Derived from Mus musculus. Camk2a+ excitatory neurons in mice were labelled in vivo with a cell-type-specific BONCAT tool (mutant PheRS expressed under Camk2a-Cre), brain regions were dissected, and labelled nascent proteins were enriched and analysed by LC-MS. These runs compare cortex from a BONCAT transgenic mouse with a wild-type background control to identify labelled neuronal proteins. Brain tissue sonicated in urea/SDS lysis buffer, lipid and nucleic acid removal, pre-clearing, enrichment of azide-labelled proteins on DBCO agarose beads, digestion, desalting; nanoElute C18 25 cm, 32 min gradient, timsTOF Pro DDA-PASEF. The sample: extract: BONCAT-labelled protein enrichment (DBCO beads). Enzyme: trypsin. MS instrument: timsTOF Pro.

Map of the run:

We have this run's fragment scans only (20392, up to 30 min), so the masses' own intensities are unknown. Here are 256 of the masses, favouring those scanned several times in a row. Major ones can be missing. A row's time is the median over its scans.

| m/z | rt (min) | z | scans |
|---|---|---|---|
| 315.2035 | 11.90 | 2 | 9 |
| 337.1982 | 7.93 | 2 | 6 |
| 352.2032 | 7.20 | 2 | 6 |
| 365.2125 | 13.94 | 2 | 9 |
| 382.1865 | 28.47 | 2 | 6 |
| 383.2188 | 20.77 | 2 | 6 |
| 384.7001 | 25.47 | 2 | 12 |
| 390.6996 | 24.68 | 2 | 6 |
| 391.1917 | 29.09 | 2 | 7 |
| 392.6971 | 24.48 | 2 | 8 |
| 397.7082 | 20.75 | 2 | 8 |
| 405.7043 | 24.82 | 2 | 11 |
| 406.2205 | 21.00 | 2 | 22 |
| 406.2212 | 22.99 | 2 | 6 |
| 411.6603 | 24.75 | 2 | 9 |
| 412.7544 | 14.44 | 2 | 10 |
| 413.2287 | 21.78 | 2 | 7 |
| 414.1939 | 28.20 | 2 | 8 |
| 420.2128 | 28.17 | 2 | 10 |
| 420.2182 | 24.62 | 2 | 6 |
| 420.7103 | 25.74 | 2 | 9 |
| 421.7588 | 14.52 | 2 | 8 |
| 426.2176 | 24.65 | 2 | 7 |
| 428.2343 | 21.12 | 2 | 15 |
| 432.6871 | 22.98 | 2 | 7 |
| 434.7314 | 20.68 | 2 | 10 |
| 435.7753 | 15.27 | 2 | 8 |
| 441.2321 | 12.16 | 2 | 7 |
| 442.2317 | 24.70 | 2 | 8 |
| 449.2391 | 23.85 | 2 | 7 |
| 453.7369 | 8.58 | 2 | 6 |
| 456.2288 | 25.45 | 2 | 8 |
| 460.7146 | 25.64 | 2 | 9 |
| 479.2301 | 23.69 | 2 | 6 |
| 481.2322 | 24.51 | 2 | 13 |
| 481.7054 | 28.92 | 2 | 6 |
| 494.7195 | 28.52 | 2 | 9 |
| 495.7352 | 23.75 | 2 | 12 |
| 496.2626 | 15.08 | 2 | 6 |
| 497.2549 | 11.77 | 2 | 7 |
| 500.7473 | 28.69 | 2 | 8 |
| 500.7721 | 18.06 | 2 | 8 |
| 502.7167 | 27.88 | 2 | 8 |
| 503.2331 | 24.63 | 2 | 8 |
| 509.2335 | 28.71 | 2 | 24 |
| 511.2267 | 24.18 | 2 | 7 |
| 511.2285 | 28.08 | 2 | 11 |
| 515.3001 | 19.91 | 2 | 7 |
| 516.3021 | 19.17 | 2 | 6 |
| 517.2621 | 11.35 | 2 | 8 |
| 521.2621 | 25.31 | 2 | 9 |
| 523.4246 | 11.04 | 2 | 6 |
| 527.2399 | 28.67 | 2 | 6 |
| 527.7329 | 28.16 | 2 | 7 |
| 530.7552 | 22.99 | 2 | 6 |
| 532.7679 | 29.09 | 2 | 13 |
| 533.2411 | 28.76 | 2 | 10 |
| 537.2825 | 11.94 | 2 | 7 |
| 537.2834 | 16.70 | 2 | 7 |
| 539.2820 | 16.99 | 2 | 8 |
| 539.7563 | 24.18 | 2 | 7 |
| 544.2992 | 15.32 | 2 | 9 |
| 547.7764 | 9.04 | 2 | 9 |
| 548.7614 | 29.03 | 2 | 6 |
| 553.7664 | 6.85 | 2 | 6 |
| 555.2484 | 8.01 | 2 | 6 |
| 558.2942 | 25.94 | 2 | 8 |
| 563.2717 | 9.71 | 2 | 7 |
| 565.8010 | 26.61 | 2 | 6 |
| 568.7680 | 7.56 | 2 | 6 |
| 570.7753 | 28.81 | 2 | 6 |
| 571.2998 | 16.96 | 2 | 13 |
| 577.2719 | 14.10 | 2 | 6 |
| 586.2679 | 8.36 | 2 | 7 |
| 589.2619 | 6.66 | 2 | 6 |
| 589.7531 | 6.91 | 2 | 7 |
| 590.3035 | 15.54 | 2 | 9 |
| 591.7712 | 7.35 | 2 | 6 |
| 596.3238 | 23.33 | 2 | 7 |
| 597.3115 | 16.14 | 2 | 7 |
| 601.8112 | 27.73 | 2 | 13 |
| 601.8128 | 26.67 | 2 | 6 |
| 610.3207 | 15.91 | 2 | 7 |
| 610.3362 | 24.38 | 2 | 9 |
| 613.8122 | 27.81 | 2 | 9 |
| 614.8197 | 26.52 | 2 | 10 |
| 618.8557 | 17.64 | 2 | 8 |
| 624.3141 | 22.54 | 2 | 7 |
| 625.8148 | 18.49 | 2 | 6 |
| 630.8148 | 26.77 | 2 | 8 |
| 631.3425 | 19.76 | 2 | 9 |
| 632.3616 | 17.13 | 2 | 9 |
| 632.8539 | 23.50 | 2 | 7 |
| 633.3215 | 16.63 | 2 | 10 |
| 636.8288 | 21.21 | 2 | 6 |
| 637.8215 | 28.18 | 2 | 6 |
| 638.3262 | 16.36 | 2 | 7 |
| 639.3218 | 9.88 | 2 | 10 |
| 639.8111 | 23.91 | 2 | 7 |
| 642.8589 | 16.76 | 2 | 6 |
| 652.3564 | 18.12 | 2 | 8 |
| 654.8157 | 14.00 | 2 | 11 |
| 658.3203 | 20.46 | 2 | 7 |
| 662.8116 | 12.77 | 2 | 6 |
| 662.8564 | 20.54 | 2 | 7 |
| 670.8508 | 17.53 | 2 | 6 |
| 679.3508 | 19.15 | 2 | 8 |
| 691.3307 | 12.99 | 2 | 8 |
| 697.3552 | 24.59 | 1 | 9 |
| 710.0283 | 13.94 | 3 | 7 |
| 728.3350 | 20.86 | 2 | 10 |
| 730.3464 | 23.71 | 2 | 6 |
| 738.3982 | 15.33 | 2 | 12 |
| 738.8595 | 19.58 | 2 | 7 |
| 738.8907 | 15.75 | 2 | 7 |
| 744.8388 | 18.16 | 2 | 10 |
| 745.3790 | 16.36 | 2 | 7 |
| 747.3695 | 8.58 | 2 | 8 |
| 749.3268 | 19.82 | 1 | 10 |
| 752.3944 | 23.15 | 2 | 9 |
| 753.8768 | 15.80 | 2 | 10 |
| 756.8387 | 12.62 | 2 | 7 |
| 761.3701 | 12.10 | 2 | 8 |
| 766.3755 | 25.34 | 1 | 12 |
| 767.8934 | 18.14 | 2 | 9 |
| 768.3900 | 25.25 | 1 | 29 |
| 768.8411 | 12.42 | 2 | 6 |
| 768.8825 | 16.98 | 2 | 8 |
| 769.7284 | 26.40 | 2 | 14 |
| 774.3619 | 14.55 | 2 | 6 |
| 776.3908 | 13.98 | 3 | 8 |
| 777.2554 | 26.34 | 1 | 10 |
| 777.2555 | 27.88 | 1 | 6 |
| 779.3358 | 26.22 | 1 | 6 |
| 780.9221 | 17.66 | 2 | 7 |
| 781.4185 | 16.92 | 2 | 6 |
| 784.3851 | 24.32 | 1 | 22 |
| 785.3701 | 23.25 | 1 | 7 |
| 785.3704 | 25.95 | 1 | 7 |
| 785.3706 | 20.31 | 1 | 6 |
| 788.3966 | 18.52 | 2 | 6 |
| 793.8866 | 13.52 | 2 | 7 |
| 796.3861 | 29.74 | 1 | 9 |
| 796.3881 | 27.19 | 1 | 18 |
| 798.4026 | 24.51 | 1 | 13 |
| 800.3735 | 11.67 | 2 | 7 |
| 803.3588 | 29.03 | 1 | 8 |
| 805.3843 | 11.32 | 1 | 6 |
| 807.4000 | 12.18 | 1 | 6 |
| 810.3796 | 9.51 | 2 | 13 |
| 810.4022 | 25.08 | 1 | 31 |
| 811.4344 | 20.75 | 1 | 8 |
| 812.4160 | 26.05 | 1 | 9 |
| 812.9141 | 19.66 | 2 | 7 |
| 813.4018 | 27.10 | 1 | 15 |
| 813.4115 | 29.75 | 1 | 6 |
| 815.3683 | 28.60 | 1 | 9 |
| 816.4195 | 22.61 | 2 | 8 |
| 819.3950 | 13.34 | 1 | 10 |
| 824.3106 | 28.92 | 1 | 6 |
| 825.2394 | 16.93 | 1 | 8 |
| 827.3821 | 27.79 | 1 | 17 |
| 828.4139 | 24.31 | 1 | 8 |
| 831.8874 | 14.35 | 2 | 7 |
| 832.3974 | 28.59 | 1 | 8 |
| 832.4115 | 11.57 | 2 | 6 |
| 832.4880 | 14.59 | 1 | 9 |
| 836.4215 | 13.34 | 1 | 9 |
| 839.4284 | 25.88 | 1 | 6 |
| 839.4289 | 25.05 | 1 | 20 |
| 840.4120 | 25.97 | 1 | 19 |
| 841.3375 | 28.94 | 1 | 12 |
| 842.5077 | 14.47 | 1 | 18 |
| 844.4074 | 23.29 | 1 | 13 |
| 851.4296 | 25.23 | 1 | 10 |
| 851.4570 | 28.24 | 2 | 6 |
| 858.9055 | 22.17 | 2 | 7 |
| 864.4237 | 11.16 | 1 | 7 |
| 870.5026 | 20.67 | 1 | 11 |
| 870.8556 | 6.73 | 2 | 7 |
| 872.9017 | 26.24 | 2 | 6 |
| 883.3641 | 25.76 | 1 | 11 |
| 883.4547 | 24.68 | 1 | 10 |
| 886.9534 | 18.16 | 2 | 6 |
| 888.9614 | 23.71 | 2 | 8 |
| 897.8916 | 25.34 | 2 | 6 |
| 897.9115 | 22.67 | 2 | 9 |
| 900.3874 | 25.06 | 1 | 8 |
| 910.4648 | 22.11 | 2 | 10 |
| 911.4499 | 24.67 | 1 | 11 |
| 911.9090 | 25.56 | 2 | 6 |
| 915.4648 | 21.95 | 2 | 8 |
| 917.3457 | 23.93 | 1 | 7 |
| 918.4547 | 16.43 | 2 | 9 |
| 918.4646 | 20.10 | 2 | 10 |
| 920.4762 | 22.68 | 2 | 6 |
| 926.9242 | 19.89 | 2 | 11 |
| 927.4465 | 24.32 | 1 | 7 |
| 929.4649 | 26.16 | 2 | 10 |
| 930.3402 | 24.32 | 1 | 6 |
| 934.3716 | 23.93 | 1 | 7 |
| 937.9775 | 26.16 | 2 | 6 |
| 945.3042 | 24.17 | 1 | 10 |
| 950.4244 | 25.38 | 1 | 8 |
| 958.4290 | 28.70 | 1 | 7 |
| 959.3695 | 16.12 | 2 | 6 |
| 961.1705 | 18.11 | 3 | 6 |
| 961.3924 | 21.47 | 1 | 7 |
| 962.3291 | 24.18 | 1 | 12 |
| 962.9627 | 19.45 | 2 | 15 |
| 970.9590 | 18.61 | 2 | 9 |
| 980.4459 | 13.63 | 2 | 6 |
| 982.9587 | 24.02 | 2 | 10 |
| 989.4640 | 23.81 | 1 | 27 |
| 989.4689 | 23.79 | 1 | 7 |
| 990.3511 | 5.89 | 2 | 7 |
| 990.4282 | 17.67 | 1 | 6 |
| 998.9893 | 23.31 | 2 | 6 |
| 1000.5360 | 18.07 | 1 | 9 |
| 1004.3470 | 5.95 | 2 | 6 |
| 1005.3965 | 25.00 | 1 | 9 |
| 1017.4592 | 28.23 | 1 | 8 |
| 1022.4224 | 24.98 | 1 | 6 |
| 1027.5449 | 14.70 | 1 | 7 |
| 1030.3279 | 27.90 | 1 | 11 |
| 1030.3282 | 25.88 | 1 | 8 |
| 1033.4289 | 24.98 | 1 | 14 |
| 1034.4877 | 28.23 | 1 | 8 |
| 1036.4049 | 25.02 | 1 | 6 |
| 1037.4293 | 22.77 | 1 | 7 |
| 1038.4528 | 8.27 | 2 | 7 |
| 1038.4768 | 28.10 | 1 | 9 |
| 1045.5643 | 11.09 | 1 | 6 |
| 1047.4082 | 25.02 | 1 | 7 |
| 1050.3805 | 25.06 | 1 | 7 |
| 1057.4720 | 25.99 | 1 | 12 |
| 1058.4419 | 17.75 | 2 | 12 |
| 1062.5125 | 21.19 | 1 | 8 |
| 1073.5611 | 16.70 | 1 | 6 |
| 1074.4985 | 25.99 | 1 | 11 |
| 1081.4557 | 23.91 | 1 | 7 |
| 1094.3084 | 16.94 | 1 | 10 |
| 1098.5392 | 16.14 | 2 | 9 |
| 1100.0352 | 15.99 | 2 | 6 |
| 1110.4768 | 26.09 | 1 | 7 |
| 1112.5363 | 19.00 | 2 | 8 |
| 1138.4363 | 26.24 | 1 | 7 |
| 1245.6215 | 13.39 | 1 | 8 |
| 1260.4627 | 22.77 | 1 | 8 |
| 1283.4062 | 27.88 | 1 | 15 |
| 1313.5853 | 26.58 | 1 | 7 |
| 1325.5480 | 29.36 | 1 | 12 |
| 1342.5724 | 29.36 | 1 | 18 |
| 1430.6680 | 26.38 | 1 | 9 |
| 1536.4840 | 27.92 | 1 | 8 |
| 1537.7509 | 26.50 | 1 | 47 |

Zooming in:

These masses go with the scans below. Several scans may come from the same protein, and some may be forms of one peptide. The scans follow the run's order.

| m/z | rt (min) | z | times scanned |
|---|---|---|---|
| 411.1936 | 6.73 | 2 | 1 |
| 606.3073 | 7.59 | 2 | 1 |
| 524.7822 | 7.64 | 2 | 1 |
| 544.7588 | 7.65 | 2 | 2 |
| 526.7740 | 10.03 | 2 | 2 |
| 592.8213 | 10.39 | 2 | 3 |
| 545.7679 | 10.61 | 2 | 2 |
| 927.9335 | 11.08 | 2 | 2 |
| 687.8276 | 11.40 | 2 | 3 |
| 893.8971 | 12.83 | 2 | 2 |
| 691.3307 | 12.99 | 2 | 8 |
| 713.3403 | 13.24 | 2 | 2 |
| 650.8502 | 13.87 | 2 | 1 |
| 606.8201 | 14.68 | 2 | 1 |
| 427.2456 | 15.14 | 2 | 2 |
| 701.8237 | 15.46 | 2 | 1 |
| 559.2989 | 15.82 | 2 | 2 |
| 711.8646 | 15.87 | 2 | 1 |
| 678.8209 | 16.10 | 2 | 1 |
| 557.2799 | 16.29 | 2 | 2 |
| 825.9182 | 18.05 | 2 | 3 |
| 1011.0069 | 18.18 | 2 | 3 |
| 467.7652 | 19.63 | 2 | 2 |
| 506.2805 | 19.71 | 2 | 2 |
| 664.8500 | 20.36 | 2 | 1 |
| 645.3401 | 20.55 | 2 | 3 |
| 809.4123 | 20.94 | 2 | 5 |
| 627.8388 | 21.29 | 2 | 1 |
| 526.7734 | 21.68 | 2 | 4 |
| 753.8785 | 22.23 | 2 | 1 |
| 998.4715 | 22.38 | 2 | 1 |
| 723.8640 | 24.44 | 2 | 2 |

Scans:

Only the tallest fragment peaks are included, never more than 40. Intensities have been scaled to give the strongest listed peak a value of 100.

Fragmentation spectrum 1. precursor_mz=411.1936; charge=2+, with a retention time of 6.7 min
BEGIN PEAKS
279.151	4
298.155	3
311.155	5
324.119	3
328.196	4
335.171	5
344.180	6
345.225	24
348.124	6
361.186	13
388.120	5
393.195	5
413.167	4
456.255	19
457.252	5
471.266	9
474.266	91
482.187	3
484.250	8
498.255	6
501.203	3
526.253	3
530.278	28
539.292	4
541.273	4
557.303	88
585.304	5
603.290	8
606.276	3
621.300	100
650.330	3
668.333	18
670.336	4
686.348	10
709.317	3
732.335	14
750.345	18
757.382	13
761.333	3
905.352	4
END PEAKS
Fragment assignments:
345.23 y3 +IGR
474.27 y4 +E
621.30 y5 +M[+15.9949]
311.16 y5++
750.35 y6 +E
348.12 b3 +AEM[+15.9949]
328.20 y3-NH3
456.26 y4-H2O
557.30 y5-CH4SO
603.29 y5-H2O
686.35 y6-CH4SO
732.34 y6-H2O
413.17 b4-CH4SO
526.25 b5-CH4SO
Sequences that fit:
1. AEM[+15.9949]EIGR (almost certain)

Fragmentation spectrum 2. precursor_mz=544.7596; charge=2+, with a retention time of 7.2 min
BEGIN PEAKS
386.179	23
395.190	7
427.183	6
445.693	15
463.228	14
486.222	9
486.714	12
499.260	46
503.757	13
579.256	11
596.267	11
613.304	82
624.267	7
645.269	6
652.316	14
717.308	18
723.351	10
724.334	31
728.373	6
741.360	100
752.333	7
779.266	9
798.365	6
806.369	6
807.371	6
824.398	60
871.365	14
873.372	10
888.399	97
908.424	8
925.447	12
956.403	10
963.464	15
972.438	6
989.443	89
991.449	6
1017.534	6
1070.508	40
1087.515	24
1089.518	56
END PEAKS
Fragment assignments:
386.18 y3 +ND[-18.0106]R
499.26 y4 +L
613.30 y5 +N
741.36 y6 +Q
888.40 y7 +M[+15.9949]
989.44 y8 +T
723.35 y6-H2O
724.33 y6-NH3
824.40 y7-CH4SO
871.37 y7-NH3
925.45 y8-CH4SO
486.22 y8-H2O++
486.71 y8-NH3++
Sequences that fit:
1. VTM[+15.9949]QNLND[-18.0106]R (highly likely)

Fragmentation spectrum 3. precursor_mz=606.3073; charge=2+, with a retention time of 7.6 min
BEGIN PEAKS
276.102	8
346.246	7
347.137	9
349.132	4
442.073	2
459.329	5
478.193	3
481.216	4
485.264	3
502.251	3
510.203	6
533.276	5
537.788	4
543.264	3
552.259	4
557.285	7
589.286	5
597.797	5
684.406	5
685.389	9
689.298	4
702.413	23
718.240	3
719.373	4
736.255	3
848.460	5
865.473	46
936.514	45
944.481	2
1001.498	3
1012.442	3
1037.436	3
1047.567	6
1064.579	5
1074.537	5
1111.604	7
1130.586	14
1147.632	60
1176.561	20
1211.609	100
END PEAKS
Fragment assignments:
346.25 y3 +KAK
459.33 y4 +I
702.41 y6 +QD
865.47 y7 +Y
936.51 y8 +A
1064.58 y9 +Q
276.10 b2 +M[+15.9949]Q
347.14 b3 +A
510.20 b4 +Y
684.41 y6-H2O
685.39 y6-NH3
848.46 y7-NH3
736.26 b6-NH3
597.80 precursor-NH3++
1211.61 precursor
478.19 AYQD internal
Sequences that fit:
1. M[+15.9949]QAYQDIKAK (almost certain)

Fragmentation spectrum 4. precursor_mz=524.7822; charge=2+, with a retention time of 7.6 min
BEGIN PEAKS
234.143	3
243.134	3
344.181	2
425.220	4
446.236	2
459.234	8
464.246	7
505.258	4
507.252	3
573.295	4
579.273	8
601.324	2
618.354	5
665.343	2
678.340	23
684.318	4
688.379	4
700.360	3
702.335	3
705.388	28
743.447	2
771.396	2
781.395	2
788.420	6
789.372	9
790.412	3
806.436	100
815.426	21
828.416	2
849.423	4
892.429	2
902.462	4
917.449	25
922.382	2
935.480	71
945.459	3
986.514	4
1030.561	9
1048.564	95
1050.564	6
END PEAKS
Fragment assignments:
234.14 y2 +SK
618.35 y5 +LRD
705.39 y6 +S
806.44 y7 +T
935.48 y8 +E
243.13 b2 +IE
344.18 b3 +T
815.43 b7
902.46 b8 +S
601.32 y5-NH3
788.42 y7-H2O
459.23 y8-H2O++
1048.56 precursor
Sequences that fit:
1. IETSLRDSK (almost certain)

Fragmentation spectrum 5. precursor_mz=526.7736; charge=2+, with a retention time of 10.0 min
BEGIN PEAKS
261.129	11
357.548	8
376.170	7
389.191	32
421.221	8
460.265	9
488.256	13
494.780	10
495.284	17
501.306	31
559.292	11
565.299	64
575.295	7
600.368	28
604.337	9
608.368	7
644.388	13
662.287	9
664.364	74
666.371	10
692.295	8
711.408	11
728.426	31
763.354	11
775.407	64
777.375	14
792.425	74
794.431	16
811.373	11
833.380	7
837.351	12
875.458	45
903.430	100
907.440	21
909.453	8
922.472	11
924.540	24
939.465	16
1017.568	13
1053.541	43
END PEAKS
Fragment assignments:
565.30 y5
664.36 y6 +V
792.43 y7 +Q
939.47 y8 +M[+15.9949]
261.13 b2 +IM[+15.9949]
389.19 b3 +Q
488.26 b4 +V
501.31 y5-CH4SO
600.37 y6-CH4SO
728.43 y7-CH4SO
775.41 y7-NH3
494.78 precursor-CH4SO++
Sequences that fit:
1. IM[+15.9949]QVIAM[+15.9949]SK (highly likely)

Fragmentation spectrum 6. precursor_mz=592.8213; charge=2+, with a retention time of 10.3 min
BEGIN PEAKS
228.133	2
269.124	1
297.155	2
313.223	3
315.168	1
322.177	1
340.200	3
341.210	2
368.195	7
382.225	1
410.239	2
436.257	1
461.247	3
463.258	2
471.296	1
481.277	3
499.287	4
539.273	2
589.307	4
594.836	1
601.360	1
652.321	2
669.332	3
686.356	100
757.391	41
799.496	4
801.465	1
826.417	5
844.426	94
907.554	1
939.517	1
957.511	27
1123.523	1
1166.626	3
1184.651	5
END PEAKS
Fragment assignments:
461.25 y4
589.31 y5 +Q
686.36 y6 +P
757.39 y7 +A
844.43 y8 +S
957.51 y9 +I
228.13 b3 +AGV
499.29 b6 +ISA
669.33 y6-NH3
826.42 y8-H2O
410.24 b5-H2O
481.28 b6-H2O
297.16 APQ internal
Sequences that fit:
1. AGVISAPQSQAR (almost certain)

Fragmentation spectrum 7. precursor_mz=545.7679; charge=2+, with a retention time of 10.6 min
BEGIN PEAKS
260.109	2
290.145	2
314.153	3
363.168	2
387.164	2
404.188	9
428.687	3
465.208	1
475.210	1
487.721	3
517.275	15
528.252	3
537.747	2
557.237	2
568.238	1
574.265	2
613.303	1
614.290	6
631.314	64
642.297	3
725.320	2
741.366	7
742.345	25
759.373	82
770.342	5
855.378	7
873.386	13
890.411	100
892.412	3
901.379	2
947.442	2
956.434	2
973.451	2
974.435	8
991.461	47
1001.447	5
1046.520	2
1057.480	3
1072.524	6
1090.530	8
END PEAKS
Fragment assignments:
290.15 y2 +DR
404.19 y3 +N
517.28 y4 +L
631.31 y5 +N
759.37 y6 +Q
890.41 y7 +M
991.46 y8 +T
574.27 b5
387.16 y3-NH3
613.30 y5-H2O
614.29 y5-NH3
741.37 y6-H2O
742.35 y6-NH3
873.39 y7-NH3
973.45 y8-H2O
974.44 y8-NH3
487.72 y8-NH3++
314.15 b3-H2O
557.24 b5-NH3
1090.53 precursor
Sequences that fit:
1. VTMQNLNDR (almost certain)

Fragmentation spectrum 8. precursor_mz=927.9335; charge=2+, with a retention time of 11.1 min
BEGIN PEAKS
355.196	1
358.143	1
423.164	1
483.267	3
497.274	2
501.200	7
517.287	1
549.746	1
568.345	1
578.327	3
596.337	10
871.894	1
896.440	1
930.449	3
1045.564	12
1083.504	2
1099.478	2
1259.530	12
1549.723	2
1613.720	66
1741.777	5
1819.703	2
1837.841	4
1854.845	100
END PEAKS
Fragment assignments:
483.27 y5
1259.53 y12
1613.72 y16
1741.78 y17 +Q
497.27 b5
596.34 b6 +V
1549.72 y16-CH4SO
578.33 b6-H2O
568.35 a6
355.20 PGTV internal
Sequences that fit:
1. IQPGTVPGC[+57.0215]NNSM[+15.9949]PGGPR (highly likely)

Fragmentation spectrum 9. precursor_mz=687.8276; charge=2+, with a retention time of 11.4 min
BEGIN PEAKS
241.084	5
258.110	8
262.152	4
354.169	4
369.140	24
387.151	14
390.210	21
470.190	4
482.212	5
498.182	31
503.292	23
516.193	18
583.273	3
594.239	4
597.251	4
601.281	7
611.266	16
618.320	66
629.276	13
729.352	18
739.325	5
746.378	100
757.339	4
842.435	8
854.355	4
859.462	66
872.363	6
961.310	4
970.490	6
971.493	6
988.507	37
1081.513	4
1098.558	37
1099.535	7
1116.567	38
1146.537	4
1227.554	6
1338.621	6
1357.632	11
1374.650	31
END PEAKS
Fragment assignments:
262.15 y2 +SR
390.21 y3 +Q
503.29 y4 +I
618.32 y5 +D
746.38 y6 +Q
859.46 y7 +L
988.51 y8 +E
1116.57 y9 +Q
387.15 b3 +EEQ
516.19 b4 +E
629.28 b5 +L
757.34 b6 +Q
872.36 b7 +D
729.35 y6-NH3
842.44 y7-NH3
970.49 y8-H2O
1098.56 y9-H2O
1099.54 y9-NH3
241.08 b2-H2O
369.14 b3-H2O
498.18 b4-H2O
611.27 b5-H2O
739.33 b6-H2O
854.36 b7-H2O
601.28 a5
1374.65 precursor
258.11 EQ internal
971.49 y8-H2O isotope
Sequences that fit:
1. EEQELQDIQSR (almost certain)

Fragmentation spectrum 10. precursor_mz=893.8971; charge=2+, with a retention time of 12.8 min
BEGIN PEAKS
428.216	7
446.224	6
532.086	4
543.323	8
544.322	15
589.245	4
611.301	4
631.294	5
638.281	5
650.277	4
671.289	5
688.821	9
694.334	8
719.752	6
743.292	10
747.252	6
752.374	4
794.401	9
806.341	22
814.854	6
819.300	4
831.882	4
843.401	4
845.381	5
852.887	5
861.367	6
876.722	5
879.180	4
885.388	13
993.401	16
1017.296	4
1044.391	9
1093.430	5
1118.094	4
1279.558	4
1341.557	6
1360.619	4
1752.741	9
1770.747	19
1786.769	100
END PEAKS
Fragment assignments:
806.34 y6
1093.43 y9 +TGE
1341.56 y11 +TF
671.29 y11++
814.85 y14++ +SVT
446.22 b5
694.33 b7 +TF
428.22 b5-H2O
885.39 precursor-NH3++
1786.77 precursor
Sequences that fit:
1. ASSVTTFTGEPNM[+15.9949]C[+57.0215]P[+15.9949]R (less likely)
2. ASSVTTFTGEP[+15.9949]NM[+15.9949]C[+57.0215]PR (less likely)
The site of the modification is ambiguous.

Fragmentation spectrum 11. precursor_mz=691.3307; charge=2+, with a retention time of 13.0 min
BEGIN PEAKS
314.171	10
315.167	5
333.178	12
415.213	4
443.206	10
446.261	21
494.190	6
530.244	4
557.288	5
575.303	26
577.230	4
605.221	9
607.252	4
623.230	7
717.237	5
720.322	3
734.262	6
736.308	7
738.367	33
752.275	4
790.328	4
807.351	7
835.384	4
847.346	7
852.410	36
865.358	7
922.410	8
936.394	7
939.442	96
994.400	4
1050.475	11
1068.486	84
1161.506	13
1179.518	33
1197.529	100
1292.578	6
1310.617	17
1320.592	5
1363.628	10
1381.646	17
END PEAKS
Fragment assignments:
333.18 y3 +EGK
446.26 y4 +L
575.30 y5 +E
738.37 y6 +Y
852.41 y7 +N
939.44 y8 +S
1068.49 y9 +E
1197.53 y10 +E
1310.62 y11 +L
314.17 b3 +ALE
530.24 b5 +ES
807.35 b7 +NY
936.39 b8 +E
315.17 y3-H2O
557.29 y5-H2O
835.38 y7-NH3
922.41 y8-NH3
1050.48 y9-H2O
1179.52 y10-H2O
790.33 b7-NH3
1381.65 precursor
494.19 ESNY internal
Sequences that fit:
1. ALEESNYELEGK (almost certain)

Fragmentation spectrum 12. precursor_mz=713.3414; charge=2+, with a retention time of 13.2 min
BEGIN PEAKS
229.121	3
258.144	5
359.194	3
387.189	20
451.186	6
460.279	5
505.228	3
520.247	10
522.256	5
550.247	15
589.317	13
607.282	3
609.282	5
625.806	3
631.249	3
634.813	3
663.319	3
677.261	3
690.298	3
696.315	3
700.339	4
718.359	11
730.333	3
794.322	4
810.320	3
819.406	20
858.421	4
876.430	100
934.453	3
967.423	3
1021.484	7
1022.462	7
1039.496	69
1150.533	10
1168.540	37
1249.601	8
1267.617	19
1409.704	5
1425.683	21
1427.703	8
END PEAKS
Fragment assignments:
460.28 y4
589.32 y5 +E
718.36 y6 +E
819.41 y7 +T
876.43 y8 +G
1039.50 y9 +Y
520.25 y9++
1168.54 y10 +E
1267.62 y11 +V
258.14 b3 +SAV
387.19 b4 +E
550.25 b5 +Y
607.28 b6 +G
700.34 y6-H2O
858.42 y8-H2O
1021.48 y9-H2O
1022.46 y9-NH3
1150.53 y10-H2O
1249.60 y11-H2O
690.30 b7-H2O
359.19 a4
522.26 a5
Sequences that fit:
1. SAVEYGTEEDVVK (almost certain)

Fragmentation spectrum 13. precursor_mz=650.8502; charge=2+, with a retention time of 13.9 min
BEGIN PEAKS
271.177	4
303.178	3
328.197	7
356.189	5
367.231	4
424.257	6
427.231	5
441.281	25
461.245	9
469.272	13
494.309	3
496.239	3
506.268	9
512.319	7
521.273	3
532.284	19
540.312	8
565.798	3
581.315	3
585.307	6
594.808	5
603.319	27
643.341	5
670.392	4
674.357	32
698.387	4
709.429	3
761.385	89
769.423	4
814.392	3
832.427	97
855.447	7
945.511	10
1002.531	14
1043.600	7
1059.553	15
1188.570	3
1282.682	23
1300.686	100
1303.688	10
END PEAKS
Fragment assignments:
303.18 y2 +QR
461.25 y4 +SA
532.28 y5 +A
603.32 y6 +A
674.36 y7 +A
761.39 y8 +S
832.43 y9 +A
945.51 y10 +L
1002.53 y11 +G
1059.55 y12 +G
565.80 y13++ +A
356.19 b5
469.27 b6 +L
540.31 b7 +A
698.39 b9 +SA
769.42 b10 +A
585.31 y6-H2O
521.27 y12-H2O++
328.20 a5
441.28 a6
512.32 a7
670.39 a9
1300.69 precursor
Sequences that fit:
1. LGAGGLASAAASAQR (almost certain)

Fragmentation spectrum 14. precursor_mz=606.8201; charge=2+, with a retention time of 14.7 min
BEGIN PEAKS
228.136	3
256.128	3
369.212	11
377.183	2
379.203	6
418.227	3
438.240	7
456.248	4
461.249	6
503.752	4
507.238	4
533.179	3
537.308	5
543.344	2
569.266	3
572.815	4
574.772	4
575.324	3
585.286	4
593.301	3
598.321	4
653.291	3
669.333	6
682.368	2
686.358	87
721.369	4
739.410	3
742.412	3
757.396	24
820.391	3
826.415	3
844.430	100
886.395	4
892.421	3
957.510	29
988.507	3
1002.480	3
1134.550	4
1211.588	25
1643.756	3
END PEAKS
Fragment assignments:
461.25 y4
686.36 y6 +PQ
757.40 y7 +A
379.20 y7++
844.43 y8 +S
957.51 y9 +I
256.13 b3 +[+27.9949]-AGV
369.21 b4 +I
456.25 b5 +S
669.33 y6-NH3
826.42 y8-H2O
438.24 b5-H2O
228.14 a3
Sequences that fit:
1. [+27.9949]-AGVISAPQSQAR (less likely)

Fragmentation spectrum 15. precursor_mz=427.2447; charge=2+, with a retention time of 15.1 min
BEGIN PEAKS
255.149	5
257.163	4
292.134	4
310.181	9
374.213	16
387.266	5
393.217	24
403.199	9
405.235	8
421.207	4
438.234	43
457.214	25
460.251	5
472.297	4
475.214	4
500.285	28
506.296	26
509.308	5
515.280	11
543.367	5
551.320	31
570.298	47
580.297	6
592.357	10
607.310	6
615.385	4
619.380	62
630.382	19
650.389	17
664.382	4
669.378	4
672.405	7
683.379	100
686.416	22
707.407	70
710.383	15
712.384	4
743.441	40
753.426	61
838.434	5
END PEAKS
Fragment assignments:
310.18 y2 +YK
457.21 y3 +M[+15.9949]
570.30 y4 +I
683.38 y5 +L
506.30 y4-CH4SO
619.38 y5-CH4SO
374.21 LIM[+15.9949] internal
Sequences that fit:
1. AVLIM[+15.9949]YK (almost certain)

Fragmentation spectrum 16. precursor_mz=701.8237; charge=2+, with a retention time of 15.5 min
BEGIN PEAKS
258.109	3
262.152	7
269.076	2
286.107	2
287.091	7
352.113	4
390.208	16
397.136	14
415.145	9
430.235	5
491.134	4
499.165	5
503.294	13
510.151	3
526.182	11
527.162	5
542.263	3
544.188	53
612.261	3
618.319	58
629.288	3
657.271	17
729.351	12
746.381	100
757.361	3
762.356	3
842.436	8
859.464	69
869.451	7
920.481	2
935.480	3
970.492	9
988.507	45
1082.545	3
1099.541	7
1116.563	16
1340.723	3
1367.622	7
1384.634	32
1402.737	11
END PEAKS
Relative to scan 9, this peptide measures about 27.99 Da heavier. Recurring here: that scan's y2, y3, y4, y5, y6, y7, y8 and y9. Moved by the same mass: that scan's b3 to 415.15, b4 to 544.19, b5 to 657.27.
Fragment assignments:
262.15 y2 +SR
390.21 y3 +Q
503.29 y4 +I
618.32 y5 +D
746.38 y6 +Q
859.46 y7 +L
430.24 y7++
988.51 y8 +E
1116.56 y9 +Q
287.09 b2 +[+27.9949]-EE
415.15 b3 +Q
544.19 b4 +E
657.27 b5 +L
729.35 y6-NH3
842.44 y7-NH3
970.49 y8-H2O
1099.54 y9-NH3
269.08 b2-H2O
397.14 b3-H2O
526.18 b4-H2O
527.16 b4-NH3
258.11 EQ internal
Sequences that fit:
1. [+27.9949]-EEQELQDIQSR (more likely than not)

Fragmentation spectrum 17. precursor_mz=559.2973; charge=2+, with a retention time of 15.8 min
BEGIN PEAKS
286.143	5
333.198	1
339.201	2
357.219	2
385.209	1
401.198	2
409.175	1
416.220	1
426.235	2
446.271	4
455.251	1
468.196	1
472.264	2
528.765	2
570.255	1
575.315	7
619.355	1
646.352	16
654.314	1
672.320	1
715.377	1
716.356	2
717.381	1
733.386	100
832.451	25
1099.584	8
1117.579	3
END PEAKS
Fragment assignments:
446.27 y4
575.32 y5 +E
646.35 y6 +A
733.39 y7 +S
832.45 y8 +V
286.14 b3 +GDL
385.21 b4 +V
672.32 b7 +SAE
715.38 y7-H2O
716.36 y7-NH3
654.31 b7-H2O
1117.58 precursor
Sequences that fit:
1. GDLVSAEIASR (almost certain)

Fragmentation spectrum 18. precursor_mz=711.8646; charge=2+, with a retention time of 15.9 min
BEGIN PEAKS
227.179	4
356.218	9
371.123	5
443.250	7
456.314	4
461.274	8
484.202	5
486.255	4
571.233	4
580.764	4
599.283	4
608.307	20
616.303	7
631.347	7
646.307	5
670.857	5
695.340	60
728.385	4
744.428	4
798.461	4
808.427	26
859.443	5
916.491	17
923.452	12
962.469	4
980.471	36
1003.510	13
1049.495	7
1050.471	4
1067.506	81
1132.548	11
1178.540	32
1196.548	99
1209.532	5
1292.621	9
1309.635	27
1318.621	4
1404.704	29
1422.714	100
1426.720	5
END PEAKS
Fragment assignments:
461.27 y4
608.31 y5 +M[+15.9949]
695.34 y6 +S
808.43 y7 +L
923.45 y8 +D
980.47 y9 +G
1067.51 y10 +S
1196.55 y11 +E
1309.64 y12 +L
227.18 b2 +LL
356.22 b3 +E
443.25 b4 +S
728.39 b7 +GDL
631.35 y6-CH4SO
744.43 y7-CH4SO
1003.51 y10-CH4SO
1049.50 y10-H2O
1050.47 y10-NH3
1132.55 y11-CH4SO
1178.54 y11-H2O
1292.62 y12-NH3
646.31 y12-H2O++
1422.71 precursor
Sequences that fit:
1. LLESGDLSM[+15.9949]NSIK (almost certain)

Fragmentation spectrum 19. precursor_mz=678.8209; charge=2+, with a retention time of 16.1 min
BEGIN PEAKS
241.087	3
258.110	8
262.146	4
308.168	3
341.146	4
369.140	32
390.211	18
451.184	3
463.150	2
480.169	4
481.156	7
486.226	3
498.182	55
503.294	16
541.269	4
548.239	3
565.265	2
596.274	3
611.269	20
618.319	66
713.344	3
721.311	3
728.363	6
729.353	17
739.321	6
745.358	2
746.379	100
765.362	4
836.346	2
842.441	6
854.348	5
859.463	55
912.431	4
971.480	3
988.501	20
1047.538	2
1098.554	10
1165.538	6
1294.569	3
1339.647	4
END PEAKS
Relative to scan 9, the neutral mass is about 18.01 Da lighter. The peaks in common include that scan's y2, y3, y4, y5, y6, y7 and y8. Shifted by that mass: that scan's b3 to 369.14, b4 to 498.18, b5 to 611.27, b6 to 739.32, b7 to 854.35.
Fragment assignments:
262.15 y2 +SR
390.21 y3 +Q
503.29 y4 +I
618.32 y5 +D
746.38 y6 +Q
859.46 y7 +L
988.50 y8 +E
369.14 b3 +[-18.0106]-EEQ
498.18 b4 +E
611.27 b5 +L
739.32 b6 +Q
854.35 b7 +D
728.36 y6-H2O
729.35 y6-NH3
842.44 y7-NH3
971.48 y8-NH3
1098.55 y9-H2O
480.17 b4-H2O
481.16 b4-NH3
721.31 b6-H2O
836.35 b7-H2O
341.15 a3
258.11 EQ internal
Sequences that fit:
1. [-18.0106]-EEQELQDIQSR (more likely than not)

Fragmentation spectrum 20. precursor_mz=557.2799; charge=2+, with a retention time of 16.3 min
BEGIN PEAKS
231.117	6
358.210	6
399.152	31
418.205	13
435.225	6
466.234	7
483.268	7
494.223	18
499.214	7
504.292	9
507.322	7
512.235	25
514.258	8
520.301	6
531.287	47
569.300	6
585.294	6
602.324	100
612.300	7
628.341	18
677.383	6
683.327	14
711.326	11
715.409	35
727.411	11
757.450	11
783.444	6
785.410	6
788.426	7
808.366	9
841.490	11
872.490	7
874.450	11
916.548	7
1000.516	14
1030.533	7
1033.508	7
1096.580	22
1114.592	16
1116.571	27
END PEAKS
Fragment assignments:
418.21 y3 +NER
531.29 y4 +L
602.32 y5 +A
715.41 y6 +L
358.21 y6++
399.15 b4
512.24 b5 +L
514.26 y4-NH3
585.29 y5-NH3
494.22 b5-H2O
Sequences that fit:
1. [-17.0265]-QGETLALNER (highly likely)

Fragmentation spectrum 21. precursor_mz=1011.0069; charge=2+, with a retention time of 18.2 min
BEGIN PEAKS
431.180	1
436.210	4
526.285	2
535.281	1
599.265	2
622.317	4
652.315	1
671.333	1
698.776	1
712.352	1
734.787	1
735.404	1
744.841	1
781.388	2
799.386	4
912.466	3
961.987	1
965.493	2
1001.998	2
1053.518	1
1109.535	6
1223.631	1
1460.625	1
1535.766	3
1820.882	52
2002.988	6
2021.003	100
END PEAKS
Fragment assignments:
436.21 y4
535.28 y5 +V
622.32 y6 +S
735.40 y7 +L
965.49 y9 +ET
1109.54 y11 +GS
1820.88 y18
526.29 b5
799.39 b8 +GSE
912.47 b9 +I
781.39 b8-H2O
1002.00 precursor-H2O++
2021.00 precursor
599.27 PVEGSE internal
Sequences that fit:
1. VTPVEGSEIGSETLSVSSSR (highly likely)

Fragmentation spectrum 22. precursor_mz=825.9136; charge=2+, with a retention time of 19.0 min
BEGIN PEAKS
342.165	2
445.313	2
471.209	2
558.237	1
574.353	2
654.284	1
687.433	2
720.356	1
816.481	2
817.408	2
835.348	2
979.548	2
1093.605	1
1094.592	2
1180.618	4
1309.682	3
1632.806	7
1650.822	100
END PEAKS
Fragment assignments:
445.31 y4
574.35 y5 +E
687.43 y6 +L
816.48 y7 +E
979.55 y8 +Y
1093.61 y9 +N
1180.62 y10 +S
1309.68 y11 +E
342.17 b3 +[+27.9949]-ALE
471.21 b4 +E
558.24 b5 +S
835.35 b7 +NY
654.28 b6-H2O
817.41 precursor-NH3++
1650.82 precursor
Sequences that fit:
1. [+27.9949]-ALEESNYELEGKIK (highly likely)

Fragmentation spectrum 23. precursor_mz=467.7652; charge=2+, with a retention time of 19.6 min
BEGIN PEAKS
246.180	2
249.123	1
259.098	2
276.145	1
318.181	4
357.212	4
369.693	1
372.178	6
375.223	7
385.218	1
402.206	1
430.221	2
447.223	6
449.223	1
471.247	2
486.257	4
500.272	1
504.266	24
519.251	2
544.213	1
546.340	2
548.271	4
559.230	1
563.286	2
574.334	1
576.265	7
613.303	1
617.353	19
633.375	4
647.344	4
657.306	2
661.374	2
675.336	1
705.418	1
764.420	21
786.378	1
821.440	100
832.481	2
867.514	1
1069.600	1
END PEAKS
Fragment assignments: none
Sequences that fit: not identified

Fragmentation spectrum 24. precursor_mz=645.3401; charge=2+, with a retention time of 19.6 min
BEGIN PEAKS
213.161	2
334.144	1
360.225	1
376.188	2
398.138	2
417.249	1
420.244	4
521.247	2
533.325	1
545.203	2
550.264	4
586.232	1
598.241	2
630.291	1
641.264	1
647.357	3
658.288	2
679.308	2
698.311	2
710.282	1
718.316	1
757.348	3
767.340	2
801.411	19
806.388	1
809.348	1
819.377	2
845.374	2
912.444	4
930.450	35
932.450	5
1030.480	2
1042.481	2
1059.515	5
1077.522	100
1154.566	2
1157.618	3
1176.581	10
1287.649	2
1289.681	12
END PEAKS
Fragment assignments:
420.24 y4
533.33 y5 +I
801.41 y8 +D[-18.0106]GN
930.45 y9 +E
1077.52 y10 +F
1176.58 y11 +V
213.16 b2 +IV
360.23 b3 +F
757.35 b7
912.44 y9-H2O
1059.52 y10-H2O
376.19 VFE internal
Sequences that fit:
1. IVFED[-18.0106]GNISVSK (highly likely)

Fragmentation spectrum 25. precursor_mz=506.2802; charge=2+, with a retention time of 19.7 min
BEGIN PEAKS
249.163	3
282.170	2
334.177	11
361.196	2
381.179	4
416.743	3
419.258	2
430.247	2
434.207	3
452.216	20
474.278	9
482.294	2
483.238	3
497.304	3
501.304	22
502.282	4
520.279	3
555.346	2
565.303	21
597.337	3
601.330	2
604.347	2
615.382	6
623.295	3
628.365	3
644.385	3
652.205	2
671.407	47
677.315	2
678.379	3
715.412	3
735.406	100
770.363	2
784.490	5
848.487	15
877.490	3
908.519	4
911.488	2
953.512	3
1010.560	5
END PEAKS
Fragment assignments:
381.18 y3 +M[+15.9949]SK
452.22 y4 +A
565.30 y5 +L
678.38 y6 +L
735.41 y7 +G
848.49 y8 +L
334.18 b3 +YLG
434.21 y4-H2O
501.30 y5-CH4SO
671.41 y7-CH4SO
784.49 y8-CH4SO
249.16 a2
474.28 precursor-CH4SO++
Sequences that fit:
1. YLGLLAM[+15.9949]SK (almost certain)

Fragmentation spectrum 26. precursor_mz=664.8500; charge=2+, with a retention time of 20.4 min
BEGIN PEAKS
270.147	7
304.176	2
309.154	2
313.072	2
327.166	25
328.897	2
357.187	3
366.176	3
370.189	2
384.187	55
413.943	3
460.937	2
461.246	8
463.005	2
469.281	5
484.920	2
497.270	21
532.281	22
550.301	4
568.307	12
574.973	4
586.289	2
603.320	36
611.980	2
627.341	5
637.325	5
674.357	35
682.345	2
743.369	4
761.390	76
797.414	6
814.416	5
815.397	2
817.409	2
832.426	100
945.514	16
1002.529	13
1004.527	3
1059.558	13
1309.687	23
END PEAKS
Against scan 13, the neutral mass is about 28.00 Da heavier. Shared peaks include that scan's y5, y6, y7, y8, y9, y10, y11 and y12. Shifted by that mass: that scan's b5 to 384.19, b6 to 497.27, b7 to 568.31, b10 to 797.41.
Fragment assignments:
461.25 y4
532.28 y5 +A
603.32 y6 +A
674.36 y7 +A
761.39 y8 +S
832.43 y9 +A
945.51 y10 +L
1002.53 y11 +G
1059.56 y12 +G
270.15 b3 +[+27.9949]-LGA
327.17 b4 +G
384.19 b5 +G
497.27 b6 +L
568.31 b7 +A
797.41 b10 +SAA
357.19 y3-NH3
586.29 y6-NH3
814.42 y9-H2O
815.40 y9-NH3
309.15 b4-H2O
366.18 b5-H2O
550.30 b7-H2O
637.33 b8-H2O
Sequences that fit:
1. [+27.9949]-LGAGGLASAAASAQR (highly likely)

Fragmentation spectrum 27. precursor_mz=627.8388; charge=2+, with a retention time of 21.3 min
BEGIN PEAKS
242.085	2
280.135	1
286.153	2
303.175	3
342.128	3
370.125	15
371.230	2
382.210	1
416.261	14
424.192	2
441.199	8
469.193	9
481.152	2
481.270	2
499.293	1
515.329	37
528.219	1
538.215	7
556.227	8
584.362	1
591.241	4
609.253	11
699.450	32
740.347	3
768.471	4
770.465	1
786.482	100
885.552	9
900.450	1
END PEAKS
Fragment assignments:
303.18 y2 +QR
416.26 y3 +I
515.33 y4 +V
699.45 y6 +AI
786.48 y7 +S
885.55 y8 +V
370.13 b3 +[-17.0265]-QEE
469.19 b4 +V
556.23 b5 +S
740.35 b7 +AI
286.15 y2-NH3
768.47 y7-H2O
538.22 b5-H2O
609.25 b6-H2O
342.13 a3
441.20 a4
371.23 VSAI internal
Sequences that fit:
1. [-17.0265]-QEEVSAIVIQR (almost certain)

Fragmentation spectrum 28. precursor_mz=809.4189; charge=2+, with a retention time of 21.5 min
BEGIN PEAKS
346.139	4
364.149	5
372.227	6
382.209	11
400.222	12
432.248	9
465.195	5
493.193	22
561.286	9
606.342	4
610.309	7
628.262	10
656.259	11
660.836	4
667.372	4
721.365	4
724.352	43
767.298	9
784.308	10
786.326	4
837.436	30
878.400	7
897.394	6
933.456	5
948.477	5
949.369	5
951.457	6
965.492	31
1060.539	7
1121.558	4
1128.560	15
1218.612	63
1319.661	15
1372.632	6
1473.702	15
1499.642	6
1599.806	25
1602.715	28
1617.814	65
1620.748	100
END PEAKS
Fragment assignments:
606.34 y4
721.37 y5 +D
951.46 y7 +TE
1121.56 y9 +GL
561.29 y9++
1218.61 y10 +P
1319.66 y11 +T
400.22 b5
667.37 b8 +PGL
933.46 y7-H2O
382.21 b5-H2O
372.23 a5
Sequences that fit:
1. AGVATPGLTEDQLW[+3.9949]R (less likely)

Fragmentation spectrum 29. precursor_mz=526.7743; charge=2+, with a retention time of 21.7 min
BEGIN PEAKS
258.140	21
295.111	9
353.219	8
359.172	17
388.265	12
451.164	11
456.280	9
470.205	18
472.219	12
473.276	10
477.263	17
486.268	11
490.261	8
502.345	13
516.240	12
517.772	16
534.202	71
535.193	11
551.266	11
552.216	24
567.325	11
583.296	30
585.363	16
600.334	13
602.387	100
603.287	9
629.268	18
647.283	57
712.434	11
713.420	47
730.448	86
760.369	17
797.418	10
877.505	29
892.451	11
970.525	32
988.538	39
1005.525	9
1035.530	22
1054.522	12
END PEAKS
Fragment assignments:
602.39 y5
730.45 y6 +Q
877.51 y7 +F
451.16 b3 +[+27.9949]-M[+15.9949]FQ
552.22 b4 +T
258.14 y2-NH3
585.36 y5-NH3
712.43 y6-H2O
713.42 y6-NH3
534.20 b4-H2O
535.19 b4-NH3
647.28 b5-H2O
760.37 b6-H2O
295.11 a2
517.77 precursor-H2O++
456.28 QTLI internal
Sequences that fit:
1. [+27.9949]-M[+15.9949]FQTLIQK (highly likely)

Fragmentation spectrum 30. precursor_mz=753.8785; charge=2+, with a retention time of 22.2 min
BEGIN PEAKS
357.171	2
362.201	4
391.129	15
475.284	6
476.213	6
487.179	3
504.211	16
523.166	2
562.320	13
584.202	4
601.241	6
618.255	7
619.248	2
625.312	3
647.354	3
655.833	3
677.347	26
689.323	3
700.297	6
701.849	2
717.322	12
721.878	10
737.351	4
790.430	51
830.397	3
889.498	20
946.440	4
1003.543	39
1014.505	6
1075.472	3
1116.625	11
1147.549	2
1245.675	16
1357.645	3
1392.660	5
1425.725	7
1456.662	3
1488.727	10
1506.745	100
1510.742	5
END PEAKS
Fragment assignments:
362.20 y3 +NTK
475.28 y4 +L
562.32 y5 +S
677.35 y6 +D
790.43 y7 +L
889.50 y8 +V
1003.54 y9 +N
1116.63 y10 +L
1245.68 y11 +E
391.13 b3 +NM[+15.9949]E
504.21 b4 +L
618.26 b5 +N
717.32 b6 +V
487.18 b4-NH3
700.30 b6-NH3
721.88 precursor-CH4SO++
1506.75 precursor
Sequences that fit:
1. NM[+15.9949]ELNVLDSLNTK (almost certain)

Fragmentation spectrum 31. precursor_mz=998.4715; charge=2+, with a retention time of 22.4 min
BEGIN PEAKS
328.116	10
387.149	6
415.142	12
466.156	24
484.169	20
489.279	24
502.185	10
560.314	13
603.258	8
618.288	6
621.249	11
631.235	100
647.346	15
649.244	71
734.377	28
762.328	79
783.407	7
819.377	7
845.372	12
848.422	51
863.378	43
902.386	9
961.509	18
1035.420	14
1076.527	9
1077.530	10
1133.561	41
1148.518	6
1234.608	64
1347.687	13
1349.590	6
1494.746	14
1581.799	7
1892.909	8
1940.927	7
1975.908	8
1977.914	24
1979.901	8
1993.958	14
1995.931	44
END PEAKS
Fragment assignments:
489.28 y4
560.31 y5 +A
647.35 y6 +S
734.38 y7 +S
848.42 y8 +N
961.51 y9 +I
1076.53 y10 +D
1133.56 y11 +G
1234.61 y12 +T
1347.69 y13 +I
1494.75 y14 +F
1581.80 y15 +S
328.12 b3 +[-17.0265]-QSE
415.14 b4 +S
502.19 b5 +S
649.24 b6 +F
762.33 b7 +I
863.38 b8 +T
1035.42 b10 +GD
1148.52 b11 +I
1349.59 b13 +NS
484.17 b5-H2O
631.24 b6-H2O
845.37 b8-H2O
902.39 b9-H2O
387.15 a4
621.25 a6
1995.93 precursor
1077.53 y10 isotope
Sequences that fit:
1. [-17.0265]-QSESSFITGDINSSASLNR (almost certain)

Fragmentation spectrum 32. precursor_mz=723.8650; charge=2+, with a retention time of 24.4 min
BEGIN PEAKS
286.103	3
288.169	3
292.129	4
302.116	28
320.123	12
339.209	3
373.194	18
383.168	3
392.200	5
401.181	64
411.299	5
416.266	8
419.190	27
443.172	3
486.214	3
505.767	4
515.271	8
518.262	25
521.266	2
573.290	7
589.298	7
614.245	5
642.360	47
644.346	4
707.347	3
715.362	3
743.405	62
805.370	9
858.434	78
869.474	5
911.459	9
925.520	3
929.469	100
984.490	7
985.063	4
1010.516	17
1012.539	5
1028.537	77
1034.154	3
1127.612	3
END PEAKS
Fragment assignments:
416.27 y3 +LQR
642.36 y5 +PE
743.41 y6 +T
858.43 y7 +D
929.47 y8 +A
1028.54 y9 +V
1127.61 y10 +V
320.12 b3 +[+27.9949]-GFS
419.19 b4 +V
518.26 b5 +V
589.30 b6 +A
805.37 b8 +DT
911.46 y8-H2O
1010.52 y9-H2O
505.77 y9-H2O++
302.12 b3-H2O
401.18 b4-H2O
292.13 a3
715.36 precursor-NH3++
Sequences that fit:
1. [+27.9949]-GFSVVADTPELQR (highly likely)

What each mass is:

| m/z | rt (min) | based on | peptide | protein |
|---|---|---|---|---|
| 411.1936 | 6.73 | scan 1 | AEM[+15.9949]EIGR | Gpm6b (or a close relative) |
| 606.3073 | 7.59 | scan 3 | M[+15.9949]QAYQDIKAK | Gpm6b |
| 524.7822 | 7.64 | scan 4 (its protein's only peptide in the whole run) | IETSLRDSK | Elmod1 (rests on one peptide) |
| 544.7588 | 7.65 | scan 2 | VTM[+15.9949]QNLND[-18.0106]R | KRT10 of Homo sapiens (or a close relative), a contaminant |
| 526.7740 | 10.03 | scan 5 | IM[+15.9949]QVIAM[+15.9949]SK | Plppr4 |
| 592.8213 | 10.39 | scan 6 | AGVISAPQSQAR | Synj1 |
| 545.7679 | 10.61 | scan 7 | VTMQNLNDR | KRT10 of Homo sapiens (or a close relative), a contaminant |
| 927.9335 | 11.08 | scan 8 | IQPGTVPGC[+57.0215]NNSM[+15.9949]PGGPR | Plppr4 |
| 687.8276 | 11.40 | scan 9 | EEQELQDIQSR | Gpm6b |
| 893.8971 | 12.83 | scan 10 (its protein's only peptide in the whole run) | ASSVTTFTGEPNM[+15.9949]C[+57.0215]P[+15.9949]R (only a guess) | Crip2, if the peptide is right (rests on one peptide) |
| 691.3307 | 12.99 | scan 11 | ALEESNYELEGK | KRT10 of Homo sapiens (or a close relative), a contaminant |
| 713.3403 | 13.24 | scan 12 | SAVEYGTEEDVVK | Nbea |
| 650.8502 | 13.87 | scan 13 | LGAGGLASAAASAQR | Prrt1 |
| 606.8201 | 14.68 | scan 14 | [+27.9949]-AGVISAPQSQAR (only a guess) | Synj1, if the peptide is right |
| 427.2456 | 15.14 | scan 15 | AVLIM[+15.9949]YK | Ap3d1 |
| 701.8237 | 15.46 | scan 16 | [+27.9949]-EEQELQDIQSR (uncertain) | Gpm6b, if the peptide is right |
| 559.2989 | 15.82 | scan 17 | GDLVSAEIASR | Prrt1 |
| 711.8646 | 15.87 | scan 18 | LLESGDLSM[+15.9949]NSIK | Ap3d1 |
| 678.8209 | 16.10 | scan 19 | [-18.0106]-EEQELQDIQSR (uncertain) | Gpm6b, if the peptide is right |
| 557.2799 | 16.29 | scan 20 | [-17.0265]-QGETLALNER | Grk2 (or a close relative) |
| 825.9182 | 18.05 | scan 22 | [+27.9949]-ALEESNYELEGKIK | KRT10 of Homo sapiens (or a close relative), a contaminant |
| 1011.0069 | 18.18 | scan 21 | VTPVEGSEIGSETLSVSSSR | Plppr4 |
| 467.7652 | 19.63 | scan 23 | no label | - |
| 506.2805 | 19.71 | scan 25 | YLGLLAM[+15.9949]SK | Ap3d1 |
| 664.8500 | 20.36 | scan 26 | [+27.9949]-LGAGGLASAAASAQR | Prrt1 |
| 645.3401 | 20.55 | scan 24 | IVFED[-18.0106]GNISVSK | Crmp1 |
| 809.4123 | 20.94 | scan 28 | AGVATPGLTEDQLW[+3.9949]R (only a guess) | Sfxn3, if the peptide is right |
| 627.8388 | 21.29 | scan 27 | [-17.0265]-QEEVSAIVIQR | Scn2a |
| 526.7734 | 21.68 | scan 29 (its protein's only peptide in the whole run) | [+27.9949]-M[+15.9949]FQTLIQK | Atp5mj (rests on one peptide) |
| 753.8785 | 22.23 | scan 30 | NM[+15.9949]ELNVLDSLNTK | Ap3d1 |
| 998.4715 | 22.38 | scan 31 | [-17.0265]-QSESSFITGDINSSASLNR | Adgrl3 |
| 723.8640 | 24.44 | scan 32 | [+27.9949]-GFSVVADTPELQR | Lasp1 |

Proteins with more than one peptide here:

- Scans 1, 3 and 9: 3 peptides of Neuronal membrane glycoprotein M6-b (Gpm6b, P35803). These scans cover residues 25-31 and 299-319 of its 328 residues. 1 of the peptides could also come from a close relative. Scans 16 and 19 may belong here too.
- Scans 2, 7, 11 and 22: 3 peptides of Keratin, type I cytoskeletal 10 (KRT10, P13645, Homo sapiens), a common contaminant. These scans cover residues 148-156 and 166-179 of its 584 residues. 1 of the peptides could also come from a close relative.
- Scans 5, 8 and 21: 3 peptides of Phospholipid phosphatase-related protein type 4 (Plppr4, Q7TME0). These scans cover residues 506-523, 578-586 and 708-727 of its 766 residues.
- Scans 13, 17 and 26: 2 peptides of Proline-rich transmembrane protein 1 (Prrt1, O35449). These scans cover residues 59-73 and 256-266 of its 306 residues.
- Scans 15, 18, 25 and 30: 4 peptides of AP-3 complex subunit delta-1 (Ap3d1, O54774). These scans cover residues 166-172, 321-329, 1009-1021 and 1107-1119 of its 1199 residues.